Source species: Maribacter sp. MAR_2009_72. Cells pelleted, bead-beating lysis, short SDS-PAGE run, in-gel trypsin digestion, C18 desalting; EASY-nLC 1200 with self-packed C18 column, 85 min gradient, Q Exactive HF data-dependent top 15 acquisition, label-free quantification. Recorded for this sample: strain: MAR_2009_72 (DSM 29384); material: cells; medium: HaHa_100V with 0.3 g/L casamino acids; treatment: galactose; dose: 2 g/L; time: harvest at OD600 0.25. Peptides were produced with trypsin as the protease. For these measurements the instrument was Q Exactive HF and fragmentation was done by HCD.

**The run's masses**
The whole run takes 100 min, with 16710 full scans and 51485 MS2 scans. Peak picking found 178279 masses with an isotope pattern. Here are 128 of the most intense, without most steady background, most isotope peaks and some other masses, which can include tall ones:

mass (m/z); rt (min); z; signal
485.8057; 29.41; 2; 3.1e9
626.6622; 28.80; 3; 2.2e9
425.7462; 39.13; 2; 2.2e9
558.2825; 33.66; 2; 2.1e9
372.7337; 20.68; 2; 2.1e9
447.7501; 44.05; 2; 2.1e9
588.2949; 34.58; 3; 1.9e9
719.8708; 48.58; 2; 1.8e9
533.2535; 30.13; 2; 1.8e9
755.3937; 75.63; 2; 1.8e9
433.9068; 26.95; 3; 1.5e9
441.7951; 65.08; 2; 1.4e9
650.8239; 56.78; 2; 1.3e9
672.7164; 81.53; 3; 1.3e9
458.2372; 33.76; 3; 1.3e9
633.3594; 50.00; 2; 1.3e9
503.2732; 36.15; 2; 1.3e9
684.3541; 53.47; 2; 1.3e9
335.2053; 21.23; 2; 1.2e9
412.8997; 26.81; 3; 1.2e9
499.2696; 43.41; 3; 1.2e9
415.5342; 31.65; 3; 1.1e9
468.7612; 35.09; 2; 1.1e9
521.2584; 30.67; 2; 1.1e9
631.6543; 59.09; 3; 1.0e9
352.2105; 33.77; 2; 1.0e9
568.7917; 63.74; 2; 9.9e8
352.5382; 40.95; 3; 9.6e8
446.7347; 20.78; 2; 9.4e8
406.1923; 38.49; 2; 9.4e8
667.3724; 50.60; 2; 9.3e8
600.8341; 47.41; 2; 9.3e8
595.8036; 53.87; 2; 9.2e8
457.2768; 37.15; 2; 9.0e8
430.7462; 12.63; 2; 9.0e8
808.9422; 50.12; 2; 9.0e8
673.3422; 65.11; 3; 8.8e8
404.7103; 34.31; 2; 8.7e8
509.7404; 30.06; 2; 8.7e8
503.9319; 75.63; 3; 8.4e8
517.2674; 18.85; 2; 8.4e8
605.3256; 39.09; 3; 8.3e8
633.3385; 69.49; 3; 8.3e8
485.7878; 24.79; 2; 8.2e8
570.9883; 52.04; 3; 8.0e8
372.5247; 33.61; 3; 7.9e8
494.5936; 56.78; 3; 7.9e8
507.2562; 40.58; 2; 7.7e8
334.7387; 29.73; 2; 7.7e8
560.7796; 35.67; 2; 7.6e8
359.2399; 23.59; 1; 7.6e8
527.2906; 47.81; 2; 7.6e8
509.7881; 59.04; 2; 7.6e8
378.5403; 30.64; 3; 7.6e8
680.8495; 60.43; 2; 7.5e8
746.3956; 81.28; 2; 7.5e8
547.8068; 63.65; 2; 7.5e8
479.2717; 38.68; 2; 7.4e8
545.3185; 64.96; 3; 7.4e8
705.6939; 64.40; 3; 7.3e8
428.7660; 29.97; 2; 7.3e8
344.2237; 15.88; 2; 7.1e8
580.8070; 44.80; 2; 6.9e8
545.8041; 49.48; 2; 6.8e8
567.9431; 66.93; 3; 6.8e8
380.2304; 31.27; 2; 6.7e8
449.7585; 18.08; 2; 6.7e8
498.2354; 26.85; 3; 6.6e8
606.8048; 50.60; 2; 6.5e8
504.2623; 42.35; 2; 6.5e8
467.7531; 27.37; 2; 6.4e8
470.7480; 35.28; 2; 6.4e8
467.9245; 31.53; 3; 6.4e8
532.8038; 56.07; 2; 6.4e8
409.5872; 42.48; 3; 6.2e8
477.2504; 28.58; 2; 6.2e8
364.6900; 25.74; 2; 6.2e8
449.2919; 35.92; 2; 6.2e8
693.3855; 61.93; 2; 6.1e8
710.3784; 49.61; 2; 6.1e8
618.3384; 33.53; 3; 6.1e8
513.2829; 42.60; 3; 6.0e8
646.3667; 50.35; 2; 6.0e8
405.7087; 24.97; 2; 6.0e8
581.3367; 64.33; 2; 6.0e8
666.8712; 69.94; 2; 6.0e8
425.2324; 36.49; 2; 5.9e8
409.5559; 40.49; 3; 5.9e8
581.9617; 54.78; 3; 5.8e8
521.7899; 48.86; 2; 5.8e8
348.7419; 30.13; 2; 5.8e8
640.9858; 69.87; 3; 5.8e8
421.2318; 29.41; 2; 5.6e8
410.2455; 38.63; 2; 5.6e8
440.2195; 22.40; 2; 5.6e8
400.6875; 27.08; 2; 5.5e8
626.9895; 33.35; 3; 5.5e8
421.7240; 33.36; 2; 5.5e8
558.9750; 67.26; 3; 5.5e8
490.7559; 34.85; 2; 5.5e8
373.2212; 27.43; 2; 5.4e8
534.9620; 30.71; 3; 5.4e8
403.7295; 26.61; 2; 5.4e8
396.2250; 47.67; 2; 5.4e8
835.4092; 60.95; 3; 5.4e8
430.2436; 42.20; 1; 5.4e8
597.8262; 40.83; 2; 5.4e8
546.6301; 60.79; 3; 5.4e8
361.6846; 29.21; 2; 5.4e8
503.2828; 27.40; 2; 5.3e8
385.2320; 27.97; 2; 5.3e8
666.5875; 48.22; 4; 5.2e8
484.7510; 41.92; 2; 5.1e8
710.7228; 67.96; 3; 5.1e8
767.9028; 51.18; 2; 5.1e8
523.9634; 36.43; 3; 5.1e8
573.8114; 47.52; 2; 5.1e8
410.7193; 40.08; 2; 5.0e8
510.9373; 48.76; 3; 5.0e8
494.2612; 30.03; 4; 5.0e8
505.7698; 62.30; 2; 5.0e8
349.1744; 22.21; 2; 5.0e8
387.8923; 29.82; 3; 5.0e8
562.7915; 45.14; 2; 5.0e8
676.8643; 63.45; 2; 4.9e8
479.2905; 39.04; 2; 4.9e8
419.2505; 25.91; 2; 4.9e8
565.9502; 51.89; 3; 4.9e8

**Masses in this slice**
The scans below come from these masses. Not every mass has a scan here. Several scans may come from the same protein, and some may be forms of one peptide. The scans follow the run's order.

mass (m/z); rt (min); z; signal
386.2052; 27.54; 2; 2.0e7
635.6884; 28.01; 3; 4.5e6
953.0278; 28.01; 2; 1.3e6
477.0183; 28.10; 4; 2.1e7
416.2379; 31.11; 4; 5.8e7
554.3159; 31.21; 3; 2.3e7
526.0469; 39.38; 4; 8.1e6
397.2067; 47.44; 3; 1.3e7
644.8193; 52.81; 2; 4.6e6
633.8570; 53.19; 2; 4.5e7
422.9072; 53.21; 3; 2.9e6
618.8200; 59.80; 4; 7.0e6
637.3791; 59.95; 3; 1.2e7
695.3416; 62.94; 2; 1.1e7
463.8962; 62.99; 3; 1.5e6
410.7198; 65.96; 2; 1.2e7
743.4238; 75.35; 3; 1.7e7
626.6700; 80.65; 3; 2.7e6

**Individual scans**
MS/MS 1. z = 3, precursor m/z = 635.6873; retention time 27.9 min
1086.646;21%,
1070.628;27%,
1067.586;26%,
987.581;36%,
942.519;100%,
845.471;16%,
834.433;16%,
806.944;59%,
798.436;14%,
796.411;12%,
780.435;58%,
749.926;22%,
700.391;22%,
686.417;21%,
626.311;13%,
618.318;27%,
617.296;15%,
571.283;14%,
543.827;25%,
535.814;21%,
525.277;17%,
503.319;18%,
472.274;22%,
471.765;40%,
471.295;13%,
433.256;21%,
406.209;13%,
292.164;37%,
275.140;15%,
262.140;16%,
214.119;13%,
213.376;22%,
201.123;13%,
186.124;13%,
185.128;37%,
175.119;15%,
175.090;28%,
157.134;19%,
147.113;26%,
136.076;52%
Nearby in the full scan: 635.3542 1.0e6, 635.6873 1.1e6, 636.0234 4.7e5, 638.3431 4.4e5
Call: YKNVETVKPGGLDLKDK picked at isotope +1
Posterior probability: 99%
Protein: Small ribosomal subunit protein uS5 (rpsE, A0A1H4NCK1, Maribacter dokdonensis)
Assignments:
1086.646;21% <?>,
1070.628;27% <y10>,
1067.586;26% <?>,
987.581;36% <?>,
942.519;100% <y9>,
845.471;16% <y8>,
834.433;16% <b7>,
806.944;59% <y15^2>,
798.436;14% <y15-NH3^2>,
796.411;12% <?>,
780.435;58% <?>,
749.926;22% <y14^2>,
700.391;22% <y13^2>,
686.417;21% <?>,
626.311;13% <?>,
618.318;27% <?>,
617.296;15% <b5-NH3>,
571.283;14% <?>,
543.827;25% <?>,
535.814;21% <y10^2>,
525.277;17% <?>,
503.319;18% <y4>,
472.274;22% <?>,
471.765;40% <y9^2>,
471.295;13% <?>,
433.256;21% <?>,
406.209;13% <b3>,
292.164;37% <b2>,
275.140;15% <b2-NH3>,
262.140;16% <y2>,
214.119;13% <internal NV>,
213.376;22% <?>,
201.123;13% <internal TV>,
186.124;13% <internal NV-CO>,
185.128;37% <?>,
175.119;15% <?>,
175.090;28% <?>,
157.134;19% <?>,
147.113;26% <y1>,
136.076;52% <imm. Y>

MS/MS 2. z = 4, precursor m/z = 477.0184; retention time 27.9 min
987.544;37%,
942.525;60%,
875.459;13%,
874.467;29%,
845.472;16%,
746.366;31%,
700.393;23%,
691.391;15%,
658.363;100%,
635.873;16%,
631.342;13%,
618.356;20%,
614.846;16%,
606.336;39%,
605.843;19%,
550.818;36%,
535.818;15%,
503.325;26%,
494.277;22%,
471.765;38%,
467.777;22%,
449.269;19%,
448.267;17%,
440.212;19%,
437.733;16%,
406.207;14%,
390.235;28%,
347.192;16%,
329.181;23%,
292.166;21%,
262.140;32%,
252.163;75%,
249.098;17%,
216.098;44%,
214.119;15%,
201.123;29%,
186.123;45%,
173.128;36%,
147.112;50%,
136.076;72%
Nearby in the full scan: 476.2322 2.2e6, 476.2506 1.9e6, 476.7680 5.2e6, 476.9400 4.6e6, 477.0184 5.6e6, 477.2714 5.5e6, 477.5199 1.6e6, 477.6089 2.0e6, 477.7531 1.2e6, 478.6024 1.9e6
Call: YKNVETVKPGGLDLKDK picked at isotope +1
Posterior probability: 99%
Protein: Small ribosomal subunit protein uS5 (rpsE, A0A1H4NCK1, Maribacter dokdonensis)
Assignments:
987.544;37% <?>,
942.525;60% <y9>,
875.459;13% <?>,
874.467;29% <?>,
845.472;16% <y8>,
746.366;31% <?>,
700.393;23% <y13^2>,
691.391;15% <y13-H2O^2>,
658.363;100% <?>,
635.873;16% <y12^2>,
631.342;13% <?>,
618.356;20% <?>,
614.846;16% <?>,
606.336;39% <?>,
605.843;19% <?>,
550.818;36% <?>,
535.818;15% <y10^2>,
503.325;26% <y4>,
494.277;22% <?>,
471.765;38% <y9^2>,
467.777;22% <?>,
449.269;19% <?>,
448.267;17% <?>,
440.212;19% <internal PGGLD>,
437.733;16% <?>,
406.207;14% <b3>,
390.235;28% <y3>,
347.192;16% <?>,
329.181;23% <?>,
292.166;21% <b2>,
262.140;32% <y2>,
252.163;75% <y4^2>,
249.098;17% <?>,
216.098;44% <?>,
214.119;15% <internal NV>,
201.123;29% <internal TV>,
186.123;45% <internal NV-CO>,
173.128;36% <internal TV-CO>,
147.112;50% <y1>,
136.076;72% <imm. Y>

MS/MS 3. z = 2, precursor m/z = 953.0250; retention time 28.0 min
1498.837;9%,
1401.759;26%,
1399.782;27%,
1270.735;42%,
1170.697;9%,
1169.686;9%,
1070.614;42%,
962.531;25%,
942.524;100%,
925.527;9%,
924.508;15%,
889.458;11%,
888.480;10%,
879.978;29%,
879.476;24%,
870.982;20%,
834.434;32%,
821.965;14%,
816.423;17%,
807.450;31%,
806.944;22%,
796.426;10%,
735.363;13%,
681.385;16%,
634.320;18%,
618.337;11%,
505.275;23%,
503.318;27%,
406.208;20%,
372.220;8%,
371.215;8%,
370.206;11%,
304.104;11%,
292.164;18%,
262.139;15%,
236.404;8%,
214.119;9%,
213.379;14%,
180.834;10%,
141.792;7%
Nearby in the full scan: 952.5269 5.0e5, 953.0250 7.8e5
Call: YKNVETVKPGGLDLKDK picked at isotope +1
Posterior probability: 99%
Protein: Small ribosomal subunit protein uS5 (rpsE, A0A1H4NCK1, Maribacter dokdonensis)
Assignments:
1498.837;9% <y14>,
1401.759;26% <b13>,
1399.782;27% <y13>,
1270.735;42% <y12>,
1170.697;9% <y11 isotope>,
1169.686;9% <y11>,
1070.614;42% <y10>,
962.531;25% <b8>,
942.524;100% <y9>,
925.527;9% <?>,
924.508;15% <y9-H2O>,
889.458;11% <?>,
888.480;10% <?>,
879.978;29% <b16^2 isotope>,
879.476;24% <b16^2>,
870.982;20% <y16^2>,
834.434;32% <b7>,
821.965;14% <b15^2>,
816.423;17% <b7-H2O>,
807.450;31% <y15^2 isotope>,
806.944;22% <y15^2>,
796.426;10% <?>,
735.363;13% <b6>,
681.385;16% <?>,
634.320;18% <b5>,
618.337;11% <y5>,
505.275;23% <b4>,
503.318;27% <y4>,
406.208;20% <b3>,
372.220;8% <y3-H2O>,
371.215;8% <?>,
370.206;11% <?>,
304.104;11% <?>,
292.164;18% <b2>,
262.139;15% <y2>,
236.404;8% <?>,
214.119;9% <internal NV>,
213.379;14% <?>,
180.834;10% <?>,
141.792;7% <?>

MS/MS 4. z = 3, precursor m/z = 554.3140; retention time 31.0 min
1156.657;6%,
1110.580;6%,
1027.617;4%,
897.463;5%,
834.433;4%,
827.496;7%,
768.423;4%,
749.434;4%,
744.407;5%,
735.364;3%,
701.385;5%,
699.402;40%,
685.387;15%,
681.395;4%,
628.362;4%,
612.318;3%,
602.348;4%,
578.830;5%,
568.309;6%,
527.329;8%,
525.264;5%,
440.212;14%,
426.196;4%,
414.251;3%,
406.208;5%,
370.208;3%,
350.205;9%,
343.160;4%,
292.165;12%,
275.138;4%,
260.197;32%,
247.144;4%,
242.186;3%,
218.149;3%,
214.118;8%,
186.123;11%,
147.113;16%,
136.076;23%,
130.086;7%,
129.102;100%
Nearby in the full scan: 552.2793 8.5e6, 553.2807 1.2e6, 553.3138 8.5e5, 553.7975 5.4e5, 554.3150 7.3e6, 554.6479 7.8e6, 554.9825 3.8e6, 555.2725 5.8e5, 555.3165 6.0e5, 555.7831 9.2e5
Call: YKNVETVKPGGLDLK
Posterior probability: 99%
Protein: Small ribosomal subunit protein uS5 (rpsE, A0A1H4NCK1, Maribacter dokdonensis)
Assignments:
1156.657;6% <y11>,
1110.580;6% <?>,
1027.617;4% <y10>,
897.463;5% <?>,
834.433;4% <b7>,
827.496;7% <y8>,
768.423;4% <?>,
749.434;4% <y14^2>,
744.407;5% <?>,
735.364;3% <b6>,
701.385;5% <?>,
699.402;40% <y7>,
685.387;15% <y13^2>,
681.395;4% <y7-H2O>,
628.362;4% <y12^2>,
612.318;3% <?>,
602.348;4% <y6>,
578.830;5% <y11^2>,
568.309;6% <?>,
527.329;8% <?>,
525.264;5% <?>,
440.212;14% <internal PGGLD>,
426.196;4% <?>,
414.251;3% <y8^2>,
406.208;5% <b3>,
370.208;3% <?>,
350.205;9% <y7^2>,
343.160;4% <internal NVE>,
292.165;12% <b2>,
275.138;4% <b2-NH3>,
260.197;32% <y2>,
247.144;4% <?>,
242.186;3% <y2-H2O>,
218.149;3% <?>,
214.118;8% <internal NV>,
186.123;11% <internal NV-CO>,
147.113;16% <y1>,
136.076;23% <imm. Y>,
130.086;7% <y1-NH3>,
129.102;100% <y1-H2O>

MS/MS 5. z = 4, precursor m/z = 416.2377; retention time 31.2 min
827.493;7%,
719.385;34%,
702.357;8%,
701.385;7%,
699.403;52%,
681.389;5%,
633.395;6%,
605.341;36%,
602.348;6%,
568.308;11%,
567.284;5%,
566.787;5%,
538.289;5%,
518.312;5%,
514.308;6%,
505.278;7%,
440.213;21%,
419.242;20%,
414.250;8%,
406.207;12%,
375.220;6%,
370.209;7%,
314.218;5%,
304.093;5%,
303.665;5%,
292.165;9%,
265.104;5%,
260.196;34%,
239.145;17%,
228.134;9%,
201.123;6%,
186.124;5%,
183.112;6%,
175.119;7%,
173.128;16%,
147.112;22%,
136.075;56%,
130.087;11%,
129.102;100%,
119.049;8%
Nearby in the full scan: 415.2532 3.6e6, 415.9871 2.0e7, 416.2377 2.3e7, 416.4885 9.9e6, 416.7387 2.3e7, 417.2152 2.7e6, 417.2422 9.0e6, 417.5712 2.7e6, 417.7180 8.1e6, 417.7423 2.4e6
Call: YKNVETVKPGGLDLK picked at isotope +1
Posterior probability: 99%
Protein: Small ribosomal subunit protein uS5 (rpsE, A0A1H4NCK1, Maribacter dokdonensis)
Assignments:
827.493;7% <y8>,
719.385;34% <?>,
702.357;8% <?>,
701.385;7% <?>,
699.403;52% <y7>,
681.389;5% <y7-H2O>,
633.395;6% <?>,
605.341;36% <?>,
602.348;6% <y6>,
568.308;11% <?>,
567.284;5% <?>,
566.787;5% <?>,
538.289;5% <?>,
518.312;5% <?>,
514.308;6% <y10^2>,
505.278;7% <b4>,
440.213;21% <internal PGGLD>,
419.242;20% <y12^3>,
414.250;8% <y8^2>,
406.207;12% <b3>,
375.220;6% <y3>,
370.209;7% <?>,
314.218;5% <?>,
304.093;5% <?>,
303.665;5% <?>,
292.165;9% <b2>,
265.104;5% <?>,
260.196;34% <y2>,
239.145;17% <?>,
228.134;9% <internal GGL>,
201.123;6% <internal TV>,
186.124;5% <?>,
183.112;6% <internal TV-H2O>,
175.119;7% <?>,
173.128;16% <internal TV-CO>,
147.112;22% <y1>,
136.075;56% <imm. Y>,
130.087;11% <y1-NH3>,
129.102;100% <y1-H2O>,
119.049;8% <?>

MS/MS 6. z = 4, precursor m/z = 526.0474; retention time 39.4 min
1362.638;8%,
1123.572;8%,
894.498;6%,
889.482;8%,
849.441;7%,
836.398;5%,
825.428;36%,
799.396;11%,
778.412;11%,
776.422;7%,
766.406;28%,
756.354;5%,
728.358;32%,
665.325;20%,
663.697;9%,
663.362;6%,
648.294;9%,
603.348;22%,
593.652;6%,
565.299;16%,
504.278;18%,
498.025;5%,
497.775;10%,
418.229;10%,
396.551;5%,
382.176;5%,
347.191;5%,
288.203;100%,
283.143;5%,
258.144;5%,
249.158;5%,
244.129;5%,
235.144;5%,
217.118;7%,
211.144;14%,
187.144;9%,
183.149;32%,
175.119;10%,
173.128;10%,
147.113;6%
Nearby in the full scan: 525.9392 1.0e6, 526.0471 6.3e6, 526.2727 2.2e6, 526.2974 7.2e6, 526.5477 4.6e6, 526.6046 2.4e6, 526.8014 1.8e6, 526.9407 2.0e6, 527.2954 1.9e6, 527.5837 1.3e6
Call: IPIKPNTTINDKYVTDIR
Posterior probability: 99%
Assignments:
1362.638;8% <?>,
1123.572;8% <y9>,
894.498;6% <y7>,
889.482;8% <y15^2>,
849.441;7% <?>,
836.398;5% <?>,
825.428;36% <y14^2>,
799.396;11% <?>,
778.412;11% <?>,
776.422;7% <?>,
766.406;28% <y6>,
756.354;5% <?>,
728.358;32% <?>,
665.325;20% <?>,
663.697;9% <y17^3 isotope>,
663.362;6% <y17^3>,
648.294;9% <?>,
603.348;22% <y5>,
593.652;6% <?>,
565.299;16% <?>,
504.278;18% <y4>,
498.025;5% <y17^4 isotope>,
497.775;10% <y17^4>,
418.229;10% <?>,
396.551;5% <?>,
382.176;5% <?>,
347.191;5% <?>,
288.203;100% <y2>,
283.143;5% <?>,
258.144;5% <?>,
249.158;5% <?>,
244.129;5% <y4-NH3^2>,
235.144;5% <?>,
217.118;7% <?>,
211.144;14% <b2>,
187.144;9% <?>,
183.149;32% <a2>,
175.119;10% <y1>,
173.128;10% <?>,
147.113;6% <?>

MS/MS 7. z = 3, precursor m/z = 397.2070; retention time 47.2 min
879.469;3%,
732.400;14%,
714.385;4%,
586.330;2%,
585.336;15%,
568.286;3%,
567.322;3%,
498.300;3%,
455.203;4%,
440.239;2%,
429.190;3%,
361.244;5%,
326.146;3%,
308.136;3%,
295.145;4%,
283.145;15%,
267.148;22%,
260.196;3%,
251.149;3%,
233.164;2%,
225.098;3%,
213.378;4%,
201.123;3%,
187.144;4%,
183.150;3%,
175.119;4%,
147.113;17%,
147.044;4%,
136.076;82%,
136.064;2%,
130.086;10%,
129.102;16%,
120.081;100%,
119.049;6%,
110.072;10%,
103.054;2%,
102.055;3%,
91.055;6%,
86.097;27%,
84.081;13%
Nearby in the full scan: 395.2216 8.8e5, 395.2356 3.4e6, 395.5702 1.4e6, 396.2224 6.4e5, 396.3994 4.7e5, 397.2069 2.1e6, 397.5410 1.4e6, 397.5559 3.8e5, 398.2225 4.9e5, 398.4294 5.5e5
Call: YFFFSHTIK
Posterior probability: 99%
Protein: Saccharopine dehydrogenase [NAD(+), L-lysine-forming] (SAMN05192545_2516, A0ABY0UPI1, Maribacter dokdonensis)
Assignments:
879.469;3% <y7>,
732.400;14% <y6>,
714.385;4% <y6-H2O>,
586.330;2% <?>,
585.336;15% <y5>,
568.286;3% <?>,
567.322;3% <y5-H2O>,
498.300;3% <y4>,
455.203;4% <?>,
440.239;2% <y7^2>,
429.190;3% <?>,
361.244;5% <y3>,
326.146;3% <internal SHT>,
308.136;3% <internal SHT-H2O>,
295.145;4% <internal FF>,
283.145;15% <a2>,
267.148;22% <internal FF-CO>,
260.196;3% <y2>,
251.149;3% <?>,
233.164;2% <?>,
225.098;3% <internal SH>,
213.378;4% <?>,
201.123;3% <?>,
187.144;4% <?>,
183.150;3% <?>,
175.119;4% <?>,
147.113;17% <y1>,
147.044;4% <?>,
136.076;82% <imm. Y>,
136.064;2% <?>,
130.086;10% <y1-NH3>,
129.102;16% <y1-H2O>,
120.081;100% <imm. F>,
119.049;6% <?>,
110.072;10% <imm. H>,
103.054;2% <?>,
102.055;3% <?>,
91.055;6% <?>,
86.097;27% <imm. L/I>,
84.081;13% <imm. K-NH3>

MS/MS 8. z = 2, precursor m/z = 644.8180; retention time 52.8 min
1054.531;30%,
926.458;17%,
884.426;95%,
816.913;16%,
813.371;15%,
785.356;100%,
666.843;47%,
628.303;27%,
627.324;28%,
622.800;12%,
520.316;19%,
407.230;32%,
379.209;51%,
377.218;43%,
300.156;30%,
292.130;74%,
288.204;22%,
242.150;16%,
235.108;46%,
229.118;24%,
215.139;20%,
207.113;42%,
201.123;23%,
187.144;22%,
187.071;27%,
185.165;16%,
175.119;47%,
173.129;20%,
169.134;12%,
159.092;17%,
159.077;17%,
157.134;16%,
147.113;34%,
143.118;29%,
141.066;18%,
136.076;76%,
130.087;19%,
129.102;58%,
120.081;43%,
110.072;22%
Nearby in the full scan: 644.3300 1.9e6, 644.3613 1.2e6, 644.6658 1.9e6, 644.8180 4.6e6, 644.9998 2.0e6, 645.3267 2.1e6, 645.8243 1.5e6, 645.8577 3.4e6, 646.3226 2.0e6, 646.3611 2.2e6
Call: YAGIVGAYN[+0.9840]GFR
Posterior probability: 98%
Protein: Saccharopine dehydrogenase [NAD(+), L-lysine-forming] (SAMN05192545_2516, A0ABY0UPI1, Maribacter dokdonensis)
Assignments:
1054.531;30% <y10>,
926.458;17% <?>,
884.426;95% <y8>,
816.913;16% <?>,
813.371;15% <?>,
785.356;100% <y7>,
666.843;47% <?>,
628.303;27% <?>,
627.324;28% <?>,
622.800;12% <?>,
520.316;19% <?>,
407.230;32% <?>,
379.209;51% <y3>,
377.218;43% <?>,
300.156;30% <?>,
292.130;74% <b3>,
288.204;22% <?>,
242.150;16% <internal AGI>,
235.108;46% <b2>,
229.118;24% <?>,
215.139;20% <?>,
207.113;42% <a2>,
201.123;23% <?>,
187.144;22% <?>,
187.071;27% <?>,
185.165;16% <?>,
175.119;47% <y1>,
173.129;20% <?>,
169.134;12% <?>,
159.092;17% <?>,
159.077;17% <?>,
157.134;16% <?>,
147.113;34% <?>,
143.118;29% <?>,
141.066;18% <?>,
136.076;76% <imm. Y>,
130.087;19% <?>,
129.102;58% <?>,
120.081;43% <imm. F>,
110.072;22% <?>

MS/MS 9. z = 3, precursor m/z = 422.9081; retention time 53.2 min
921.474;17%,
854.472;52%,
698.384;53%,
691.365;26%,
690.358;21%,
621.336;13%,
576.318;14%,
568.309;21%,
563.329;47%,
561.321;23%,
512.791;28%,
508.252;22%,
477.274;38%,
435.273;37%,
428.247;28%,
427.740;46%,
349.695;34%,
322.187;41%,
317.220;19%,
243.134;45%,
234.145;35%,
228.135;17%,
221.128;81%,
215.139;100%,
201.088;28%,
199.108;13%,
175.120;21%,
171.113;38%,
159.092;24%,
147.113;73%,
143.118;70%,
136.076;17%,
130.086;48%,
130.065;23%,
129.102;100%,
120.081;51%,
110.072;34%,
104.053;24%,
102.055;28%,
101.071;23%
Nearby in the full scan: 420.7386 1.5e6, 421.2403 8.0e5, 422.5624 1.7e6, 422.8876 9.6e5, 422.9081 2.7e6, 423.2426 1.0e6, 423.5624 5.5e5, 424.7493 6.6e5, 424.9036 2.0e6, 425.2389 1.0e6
Call: LEAVGVHDVLSK
Posterior probability: 99%
Protein: a variant or close relative of Small ribosomal subunit protein uS5 (rpsE, A0A1H4NCK1, Maribacter dokdonensis)
Assignments:
921.474;17% <?>,
854.472;52% <y8>,
698.384;53% <y6>,
691.365;26% <?>,
690.358;21% <?>,
621.336;13% <?>,
576.318;14% <?>,
568.309;21% <y11-H2O^2>,
563.329;47% <?>,
561.321;23% <y5>,
512.791;28% <y10^2>,
508.252;22% <?>,
477.274;38% <y9^2>,
435.273;37% <?>,
428.247;28% <?>,
427.740;46% <y8^2>,
349.695;34% <y6^2>,
322.187;41% <?>,
317.220;19% <?>,
243.134;45% <b2>,
234.145;35% <y2>,
228.135;17% <internal AVG>,
221.128;81% <?>,
215.139;100% <a2>,
201.088;28% <internal EA>,
199.108;13% <?>,
175.120;21% <?>,
171.113;38% <internal AV>,
159.092;24% <?>,
147.113;73% <y1>,
143.118;70% <internal AV-CO>,
136.076;17% <?>,
130.086;48% <y1-NH3>,
130.065;23% <?>,
129.102;100% <y1-H2O>,
120.081;51% <?>,
110.072;34% <imm. H>,
104.053;24% <?>,
102.055;28% <imm. E>,
101.071;23% <?>

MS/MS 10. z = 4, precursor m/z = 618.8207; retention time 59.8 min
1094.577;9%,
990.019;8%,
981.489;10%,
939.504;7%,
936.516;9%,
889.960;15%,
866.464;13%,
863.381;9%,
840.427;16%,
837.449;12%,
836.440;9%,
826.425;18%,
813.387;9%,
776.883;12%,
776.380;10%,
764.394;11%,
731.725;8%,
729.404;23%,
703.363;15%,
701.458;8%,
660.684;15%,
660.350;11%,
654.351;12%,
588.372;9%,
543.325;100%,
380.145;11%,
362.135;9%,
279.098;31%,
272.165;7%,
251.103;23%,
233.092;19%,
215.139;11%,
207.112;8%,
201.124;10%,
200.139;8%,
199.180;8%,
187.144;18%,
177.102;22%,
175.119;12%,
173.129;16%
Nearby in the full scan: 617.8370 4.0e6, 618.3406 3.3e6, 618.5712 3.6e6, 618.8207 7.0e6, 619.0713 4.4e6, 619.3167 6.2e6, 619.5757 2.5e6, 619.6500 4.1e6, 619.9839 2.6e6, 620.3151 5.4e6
Call: YDTLTVVKDNEVIDHWPVTAR picked at isotope +1
Posterior probability: 99%
Assignments:
1094.577;9% <y9>,
990.019;8% <y17^2>,
981.489;10% <y8>,
939.504;7% <y16^2>,
936.516;9% <?>,
889.960;15% <y15^2>,
866.464;13% <y7>,
863.381;9% <?>,
840.427;16% <y14^2>,
837.449;12% <?>,
836.440;9% <?>,
826.425;18% <?>,
813.387;9% <?>,
776.883;12% <y13^2 isotope>,
776.380;10% <y13^2>,
764.394;11% <?>,
731.725;8% <y19^3>,
729.404;23% <y6>,
703.363;15% <?>,
701.458;8% <?>,
660.684;15% <y17^3 isotope>,
660.350;11% <y17^3>,
654.351;12% <?>,
588.372;9% <?>,
543.325;100% <y5>,
380.145;11% <b3>,
362.135;9% <b3-H2O>,
279.098;31% <b2>,
272.165;7% <y5^2>,
251.103;23% <a2>,
233.092;19% <?>,
215.139;11% <internal TL>,
207.112;8% <?>,
201.124;10% <internal TV>,
200.139;8% <?>,
199.180;8% <?>,
187.144;18% <internal TL-CO>,
177.102;22% <?>,
175.119;12% <y1>,
173.129;16% <internal TV-CO>

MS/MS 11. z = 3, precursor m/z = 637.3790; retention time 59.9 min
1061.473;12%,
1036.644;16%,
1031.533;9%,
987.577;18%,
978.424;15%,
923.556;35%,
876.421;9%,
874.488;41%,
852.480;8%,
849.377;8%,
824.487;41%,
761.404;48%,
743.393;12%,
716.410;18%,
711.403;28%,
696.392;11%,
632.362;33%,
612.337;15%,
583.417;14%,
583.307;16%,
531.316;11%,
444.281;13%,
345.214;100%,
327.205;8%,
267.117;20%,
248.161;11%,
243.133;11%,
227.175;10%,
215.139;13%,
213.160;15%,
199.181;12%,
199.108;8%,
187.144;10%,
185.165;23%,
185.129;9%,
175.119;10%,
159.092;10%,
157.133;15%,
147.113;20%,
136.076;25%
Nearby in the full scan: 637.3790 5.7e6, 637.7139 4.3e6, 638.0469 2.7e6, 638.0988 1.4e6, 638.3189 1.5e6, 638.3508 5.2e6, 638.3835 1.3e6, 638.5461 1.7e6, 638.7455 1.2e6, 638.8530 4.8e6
Call: VLKPN[+0.9840]GTLVILETSVPTK
Posterior probability: 90%
Assignments:
1061.473;12% <?>,
1036.644;16% <b10>,
1031.533;9% <?>,
987.577;18% <y9>,
978.424;15% <?>,
923.556;35% <b9>,
876.421;9% <?>,
874.488;41% <y8>,
852.480;8% <?>,
849.377;8% <?>,
824.487;41% <b8>,
761.404;48% <y7>,
743.393;12% <y7-H2O>,
716.410;18% <?>,
711.403;28% <b7>,
696.392;11% <?>,
632.362;33% <y6>,
612.337;15% <?>,
583.417;14% <?>,
583.307;16% <internal PN[+0.9840]GTLV>,
531.316;11% <y5>,
444.281;13% <y4>,
345.214;100% <y3>,
327.205;8% <y3-H2O>,
267.117;20% <?>,
248.161;11% <y2>,
243.133;11% <internal LE>,
227.175;10% <internal IL>,
215.139;13% <internal TL>,
213.160;15% <b2>,
199.181;12% <internal IL-CO>,
199.108;8% <internal PT>,
187.144;10% <internal TL-CO>,
185.165;23% <a2>,
185.129;9% <?>,
175.119;10% <?>,
159.092;10% <?>,
157.133;15% <?>,
147.113;20% <y1>,
136.076;25% <?>

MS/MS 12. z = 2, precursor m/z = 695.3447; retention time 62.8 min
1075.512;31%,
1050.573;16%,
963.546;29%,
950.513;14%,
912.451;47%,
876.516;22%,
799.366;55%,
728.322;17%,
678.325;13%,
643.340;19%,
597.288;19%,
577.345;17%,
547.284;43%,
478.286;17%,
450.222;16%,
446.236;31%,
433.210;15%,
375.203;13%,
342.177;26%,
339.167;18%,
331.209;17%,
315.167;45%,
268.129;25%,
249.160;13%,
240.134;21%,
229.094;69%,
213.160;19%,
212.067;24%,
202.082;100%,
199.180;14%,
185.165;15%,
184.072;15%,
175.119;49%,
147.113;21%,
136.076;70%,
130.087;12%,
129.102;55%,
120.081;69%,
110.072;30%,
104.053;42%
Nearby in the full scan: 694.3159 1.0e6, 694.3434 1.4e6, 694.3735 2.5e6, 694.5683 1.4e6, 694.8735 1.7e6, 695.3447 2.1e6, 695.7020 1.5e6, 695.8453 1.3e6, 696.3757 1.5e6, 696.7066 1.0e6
Call: SNLYIAMFDSTK
Posterior probability: 90%
Assignments:
1075.512;31% <y9>,
1050.573;16% <?>,
963.546;29% <?>,
950.513;14% <?>,
912.451;47% <y8>,
876.516;22% <?>,
799.366;55% <y7>,
728.322;17% <y6>,
678.325;13% <?>,
643.340;19% <?>,
597.288;19% <y5>,
577.345;17% <?>,
547.284;43% <?>,
478.286;17% <?>,
450.222;16% <y4>,
446.236;31% <?>,
433.210;15% <?>,
375.203;13% <?>,
342.177;26% <?>,
339.167;18% <?>,
331.209;17% <?>,
315.167;45% <b3>,
268.129;25% <?>,
249.160;13% <?>,
240.134;21% <?>,
229.094;69% <?>,
213.160;19% <?>,
212.067;24% <?>,
202.082;100% <b2>,
199.180;14% <?>,
185.165;15% <?>,
184.072;15% <b2-H2O>,
175.119;49% <?>,
147.113;21% <y1>,
136.076;70% <imm. Y>,
130.087;12% <y1-NH3>,
129.102;55% <y1-H2O>,
120.081;69% <imm. F>,
110.072;30% <?>,
104.053;42% <imm. M>

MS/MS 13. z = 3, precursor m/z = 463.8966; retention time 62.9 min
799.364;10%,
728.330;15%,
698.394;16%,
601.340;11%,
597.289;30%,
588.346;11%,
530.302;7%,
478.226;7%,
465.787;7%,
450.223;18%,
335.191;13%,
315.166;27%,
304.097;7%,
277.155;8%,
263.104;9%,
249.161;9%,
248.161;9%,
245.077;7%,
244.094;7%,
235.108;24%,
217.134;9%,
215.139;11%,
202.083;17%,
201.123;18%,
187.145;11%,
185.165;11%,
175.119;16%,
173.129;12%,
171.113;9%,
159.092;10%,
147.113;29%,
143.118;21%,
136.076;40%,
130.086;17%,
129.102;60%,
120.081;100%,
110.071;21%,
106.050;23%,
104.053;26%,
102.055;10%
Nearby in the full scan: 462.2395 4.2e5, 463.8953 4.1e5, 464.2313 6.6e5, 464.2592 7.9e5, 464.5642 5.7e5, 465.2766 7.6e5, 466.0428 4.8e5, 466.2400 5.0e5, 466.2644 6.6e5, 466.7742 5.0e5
The same neutral mass as scan 12, in a different charge state and at about the same time. Shared peaks include that scan's b2, b3, y1, y4, y5, y6 and y7.
Call: SNLYIAMFDSTK
Posterior probability: 99%
Assignments:
799.364;10% <y7>,
728.330;15% <y6>,
698.394;16% <?>,
601.340;11% <?>,
597.289;30% <y5>,
588.346;11% <?>,
530.302;7% <?>,
478.226;7% <b4>,
465.787;7% <?>,
450.223;18% <y4>,
335.191;13% <y3>,
315.166;27% <b3>,
304.097;7% <?>,
277.155;8% <internal LY>,
263.104;9% <internal FD>,
249.161;9% <internal LY-CO>,
248.161;9% <y2>,
245.077;7% <?>,
244.094;7% <?>,
235.108;24% <internal FD-CO>,
217.134;9% <?>,
215.139;11% <?>,
202.083;17% <b2>,
201.123;18% <?>,
187.145;11% <?>,
185.165;11% <?>,
175.119;16% <?>,
173.129;12% <?>,
171.113;9% <?>,
159.092;10% <y3-H2O^2>,
147.113;29% <y1>,
143.118;21% <?>,
136.076;40% <imm. Y>,
130.086;17% <y1-NH3>,
129.102;60% <y1-H2O>,
120.081;100% <imm. F>,
110.071;21% <?>,
106.050;23% <?>,
104.053;26% <imm. M>,
102.055;10% <?>

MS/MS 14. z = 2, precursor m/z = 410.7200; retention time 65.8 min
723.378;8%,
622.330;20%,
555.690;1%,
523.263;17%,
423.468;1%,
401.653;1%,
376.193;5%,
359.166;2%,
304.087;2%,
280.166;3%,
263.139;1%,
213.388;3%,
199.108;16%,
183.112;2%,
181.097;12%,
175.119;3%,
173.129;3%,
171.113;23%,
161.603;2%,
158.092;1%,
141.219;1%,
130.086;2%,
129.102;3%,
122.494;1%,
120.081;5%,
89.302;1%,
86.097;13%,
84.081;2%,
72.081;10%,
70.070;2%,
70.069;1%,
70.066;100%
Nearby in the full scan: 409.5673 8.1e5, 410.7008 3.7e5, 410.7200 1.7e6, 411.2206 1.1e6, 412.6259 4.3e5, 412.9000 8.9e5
Call: PTVFNSR
Posterior probability: 99%
Assignments:
723.378;8% <y6>,
622.330;20% <y5>,
555.690;1% <?>,
523.263;17% <y4>,
423.468;1% <?>,
401.653;1% <?>,
376.193;5% <y3>,
359.166;2% <y3-NH3>,
304.087;2% <?>,
280.166;3% <b3-H2O>,
263.139;1% <?>,
213.388;3% <?>,
199.108;16% <b2>,
183.112;2% <?>,
181.097;12% <b2-H2O>,
175.119;3% <y1>,
173.129;3% <?>,
171.113;23% <a2>,
161.603;2% <?>,
158.092;1% <y1-NH3>,
141.219;1% <?>,
130.086;2% <?>,
129.102;3% <?>,
122.494;1% <?>,
120.081;5% <imm. F>,
89.302;1% <?>,
86.097;13% <?>,
84.081;2% <?>,
72.081;10% <imm. V>,
70.070;2% <?>,
70.069;1% <?>,
70.066;100% <imm. P>

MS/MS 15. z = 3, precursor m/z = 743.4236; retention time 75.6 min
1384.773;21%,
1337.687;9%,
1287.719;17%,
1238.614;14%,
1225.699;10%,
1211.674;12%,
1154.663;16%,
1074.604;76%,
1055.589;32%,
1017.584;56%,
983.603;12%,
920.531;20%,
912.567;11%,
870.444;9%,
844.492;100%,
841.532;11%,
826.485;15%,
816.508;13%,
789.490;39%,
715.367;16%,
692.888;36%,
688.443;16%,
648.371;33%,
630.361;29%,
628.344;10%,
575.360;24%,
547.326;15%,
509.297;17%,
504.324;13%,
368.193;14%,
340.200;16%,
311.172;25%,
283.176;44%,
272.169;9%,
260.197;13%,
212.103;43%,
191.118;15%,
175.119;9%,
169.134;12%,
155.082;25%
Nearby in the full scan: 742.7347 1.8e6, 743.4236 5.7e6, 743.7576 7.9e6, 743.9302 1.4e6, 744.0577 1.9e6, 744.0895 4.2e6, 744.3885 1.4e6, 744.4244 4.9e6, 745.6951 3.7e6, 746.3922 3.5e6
Call: KASFITPVPGGVGPMTIAMLLK
Posterior probability: 99%
Assignments:
1384.773;21% <y14>,
1337.687;9% <?>,
1287.719;17% <y13>,
1238.614;14% <?>,
1225.699;10% <?>,
1211.674;12% <b13>,
1154.663;16% <b12>,
1074.604;76% <y10>,
1055.589;32% <b11>,
1017.584;56% <y9>,
983.603;12% <?>,
920.531;20% <y8>,
912.567;11% <?>,
870.444;9% <?>,
844.492;100% <b8>,
841.532;11% <?>,
826.485;15% <b8-H2O>,
816.508;13% <?>,
789.490;39% <y7>,
715.367;16% <?>,
692.888;36% <y14^2>,
688.443;16% <y6>,
648.371;33% <b6>,
630.361;29% <b6-H2O>,
628.344;10% <?>,
575.360;24% <y5>,
547.326;15% <b5>,
509.297;17% <y9^2>,
504.324;13% <y4>,
368.193;14% <internal PGGVG>,
340.200;16% <?>,
311.172;25% <internal VPGG>,
283.176;44% <?>,
272.169;9% <?>,
260.197;13% <y2>,
212.103;43% <internal PGG>,
191.118;15% <?>,
175.119;9% <?>,
169.134;12% <?>,
155.082;25% <internal PG>

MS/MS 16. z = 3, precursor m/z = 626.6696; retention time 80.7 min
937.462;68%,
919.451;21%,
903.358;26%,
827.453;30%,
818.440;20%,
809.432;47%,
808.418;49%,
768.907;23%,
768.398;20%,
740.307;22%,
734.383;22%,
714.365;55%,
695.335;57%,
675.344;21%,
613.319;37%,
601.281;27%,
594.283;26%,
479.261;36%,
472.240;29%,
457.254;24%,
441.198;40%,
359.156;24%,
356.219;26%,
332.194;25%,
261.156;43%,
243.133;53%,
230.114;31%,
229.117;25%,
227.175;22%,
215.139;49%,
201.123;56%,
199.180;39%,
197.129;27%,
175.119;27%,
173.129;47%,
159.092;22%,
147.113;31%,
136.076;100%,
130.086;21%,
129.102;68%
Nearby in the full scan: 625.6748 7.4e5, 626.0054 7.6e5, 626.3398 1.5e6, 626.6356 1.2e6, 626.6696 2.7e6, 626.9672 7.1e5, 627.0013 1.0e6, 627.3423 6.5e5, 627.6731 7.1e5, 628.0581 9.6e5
Call: TQELLELIELTDFANK picked at isotope +1
Posterior probability: 99%
Assignments:
937.462;68% <y8>,
919.451;21% <y8-H2O>,
903.358;26% <?>,
827.453;30% <b7>,
818.440;20% <?>,
809.432;47% <b7-H2O>,
808.418;49% <y7>,
768.907;23% <?>,
768.398;20% <?>,
740.307;22% <?>,
734.383;22% <?>,
714.365;55% <b6>,
695.335;57% <y6>,
675.344;21% <?>,
613.319;37% <?>,
601.281;27% <?>,
594.283;26% <y5>,
479.261;36% <y4>,
472.240;29% <b4>,
457.254;24% <?>,
441.198;40% <?>,
359.156;24% <b3>,
356.219;26% <internal ELL>,
332.194;25% <y3>,
261.156;43% <y2>,
243.133;53% <internal EL>,
230.114;31% <b2>,
229.117;25% <?>,
227.175;22% <internal LL>,
215.139;49% <internal LT>,
201.123;56% <?>,
199.180;39% <internal LL-CO>,
197.129;27% <internal LT-H2O>,
175.119;27% <?>,
173.129;47% <?>,
159.092;22% <?>,
147.113;31% <y1>,
136.076;100% <?>,
130.086;21% <y1-NH3>,
129.102;68% <y1-H2O>

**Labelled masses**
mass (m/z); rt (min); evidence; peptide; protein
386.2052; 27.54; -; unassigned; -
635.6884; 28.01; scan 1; YKNVETVKPGGLDLKDK picked at isotope +1; rpsE
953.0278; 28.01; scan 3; YKNVETVKPGGLDLKDK picked at isotope +1; rpsE
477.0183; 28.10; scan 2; YKNVETVKPGGLDLKDK picked at isotope +1; rpsE
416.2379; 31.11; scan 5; YKNVETVKPGGLDLK picked at isotope +1; rpsE
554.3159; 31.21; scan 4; YKNVETVKPGGLDLK; rpsE
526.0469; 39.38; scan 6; IPIKPNTTINDKYVTDIR; -
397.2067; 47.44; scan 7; YFFFSHTIK; Saccharopine dehydrogenase [NAD(+), L-lysine-forming] (A0ABY0UPI1)
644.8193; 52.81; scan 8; YAGIVGAYN[+0.9840]GFR; Saccharopine dehydrogenase [NAD(+), L-lysine-forming] (A0ABY0UPI1)
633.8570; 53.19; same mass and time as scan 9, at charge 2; LEAVGVHDVLSK; a variant or close relative of rpsE
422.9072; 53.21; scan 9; LEAVGVHDVLSK; a variant or close relative of rpsE
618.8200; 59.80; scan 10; YDTLTVVKDNEVIDHWPVTAR picked at isotope +1; -
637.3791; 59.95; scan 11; VLKPN[+0.9840]GTLVILETSVPTK; -
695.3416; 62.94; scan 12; SNLYIAMFDSTK; -
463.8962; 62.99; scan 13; SNLYIAMFDSTK; -
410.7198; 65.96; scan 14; PTVFNSR; -
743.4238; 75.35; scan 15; KASFITPVPGGVGPMTIAMLLK; -
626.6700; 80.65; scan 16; TQELLELIELTDFANK picked at isotope +1; -

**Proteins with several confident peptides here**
- Scans 1, 2, 3, 4, 5 and 9: 3 peptides of Small ribosomal subunit protein uS5 (rpsE, A0A1H4NCK1, Maribacter dokdonensis) or of its close relatives.
- Scans 7 and 8: 2 peptides of Saccharopine dehydrogenase [NAD(+), L-lysine-forming] (SAMN05192545_2516, A0ABY0UPI1, Maribacter dokdonensis). These scans cover residues 85-93 and 132-143 of its 398 residues.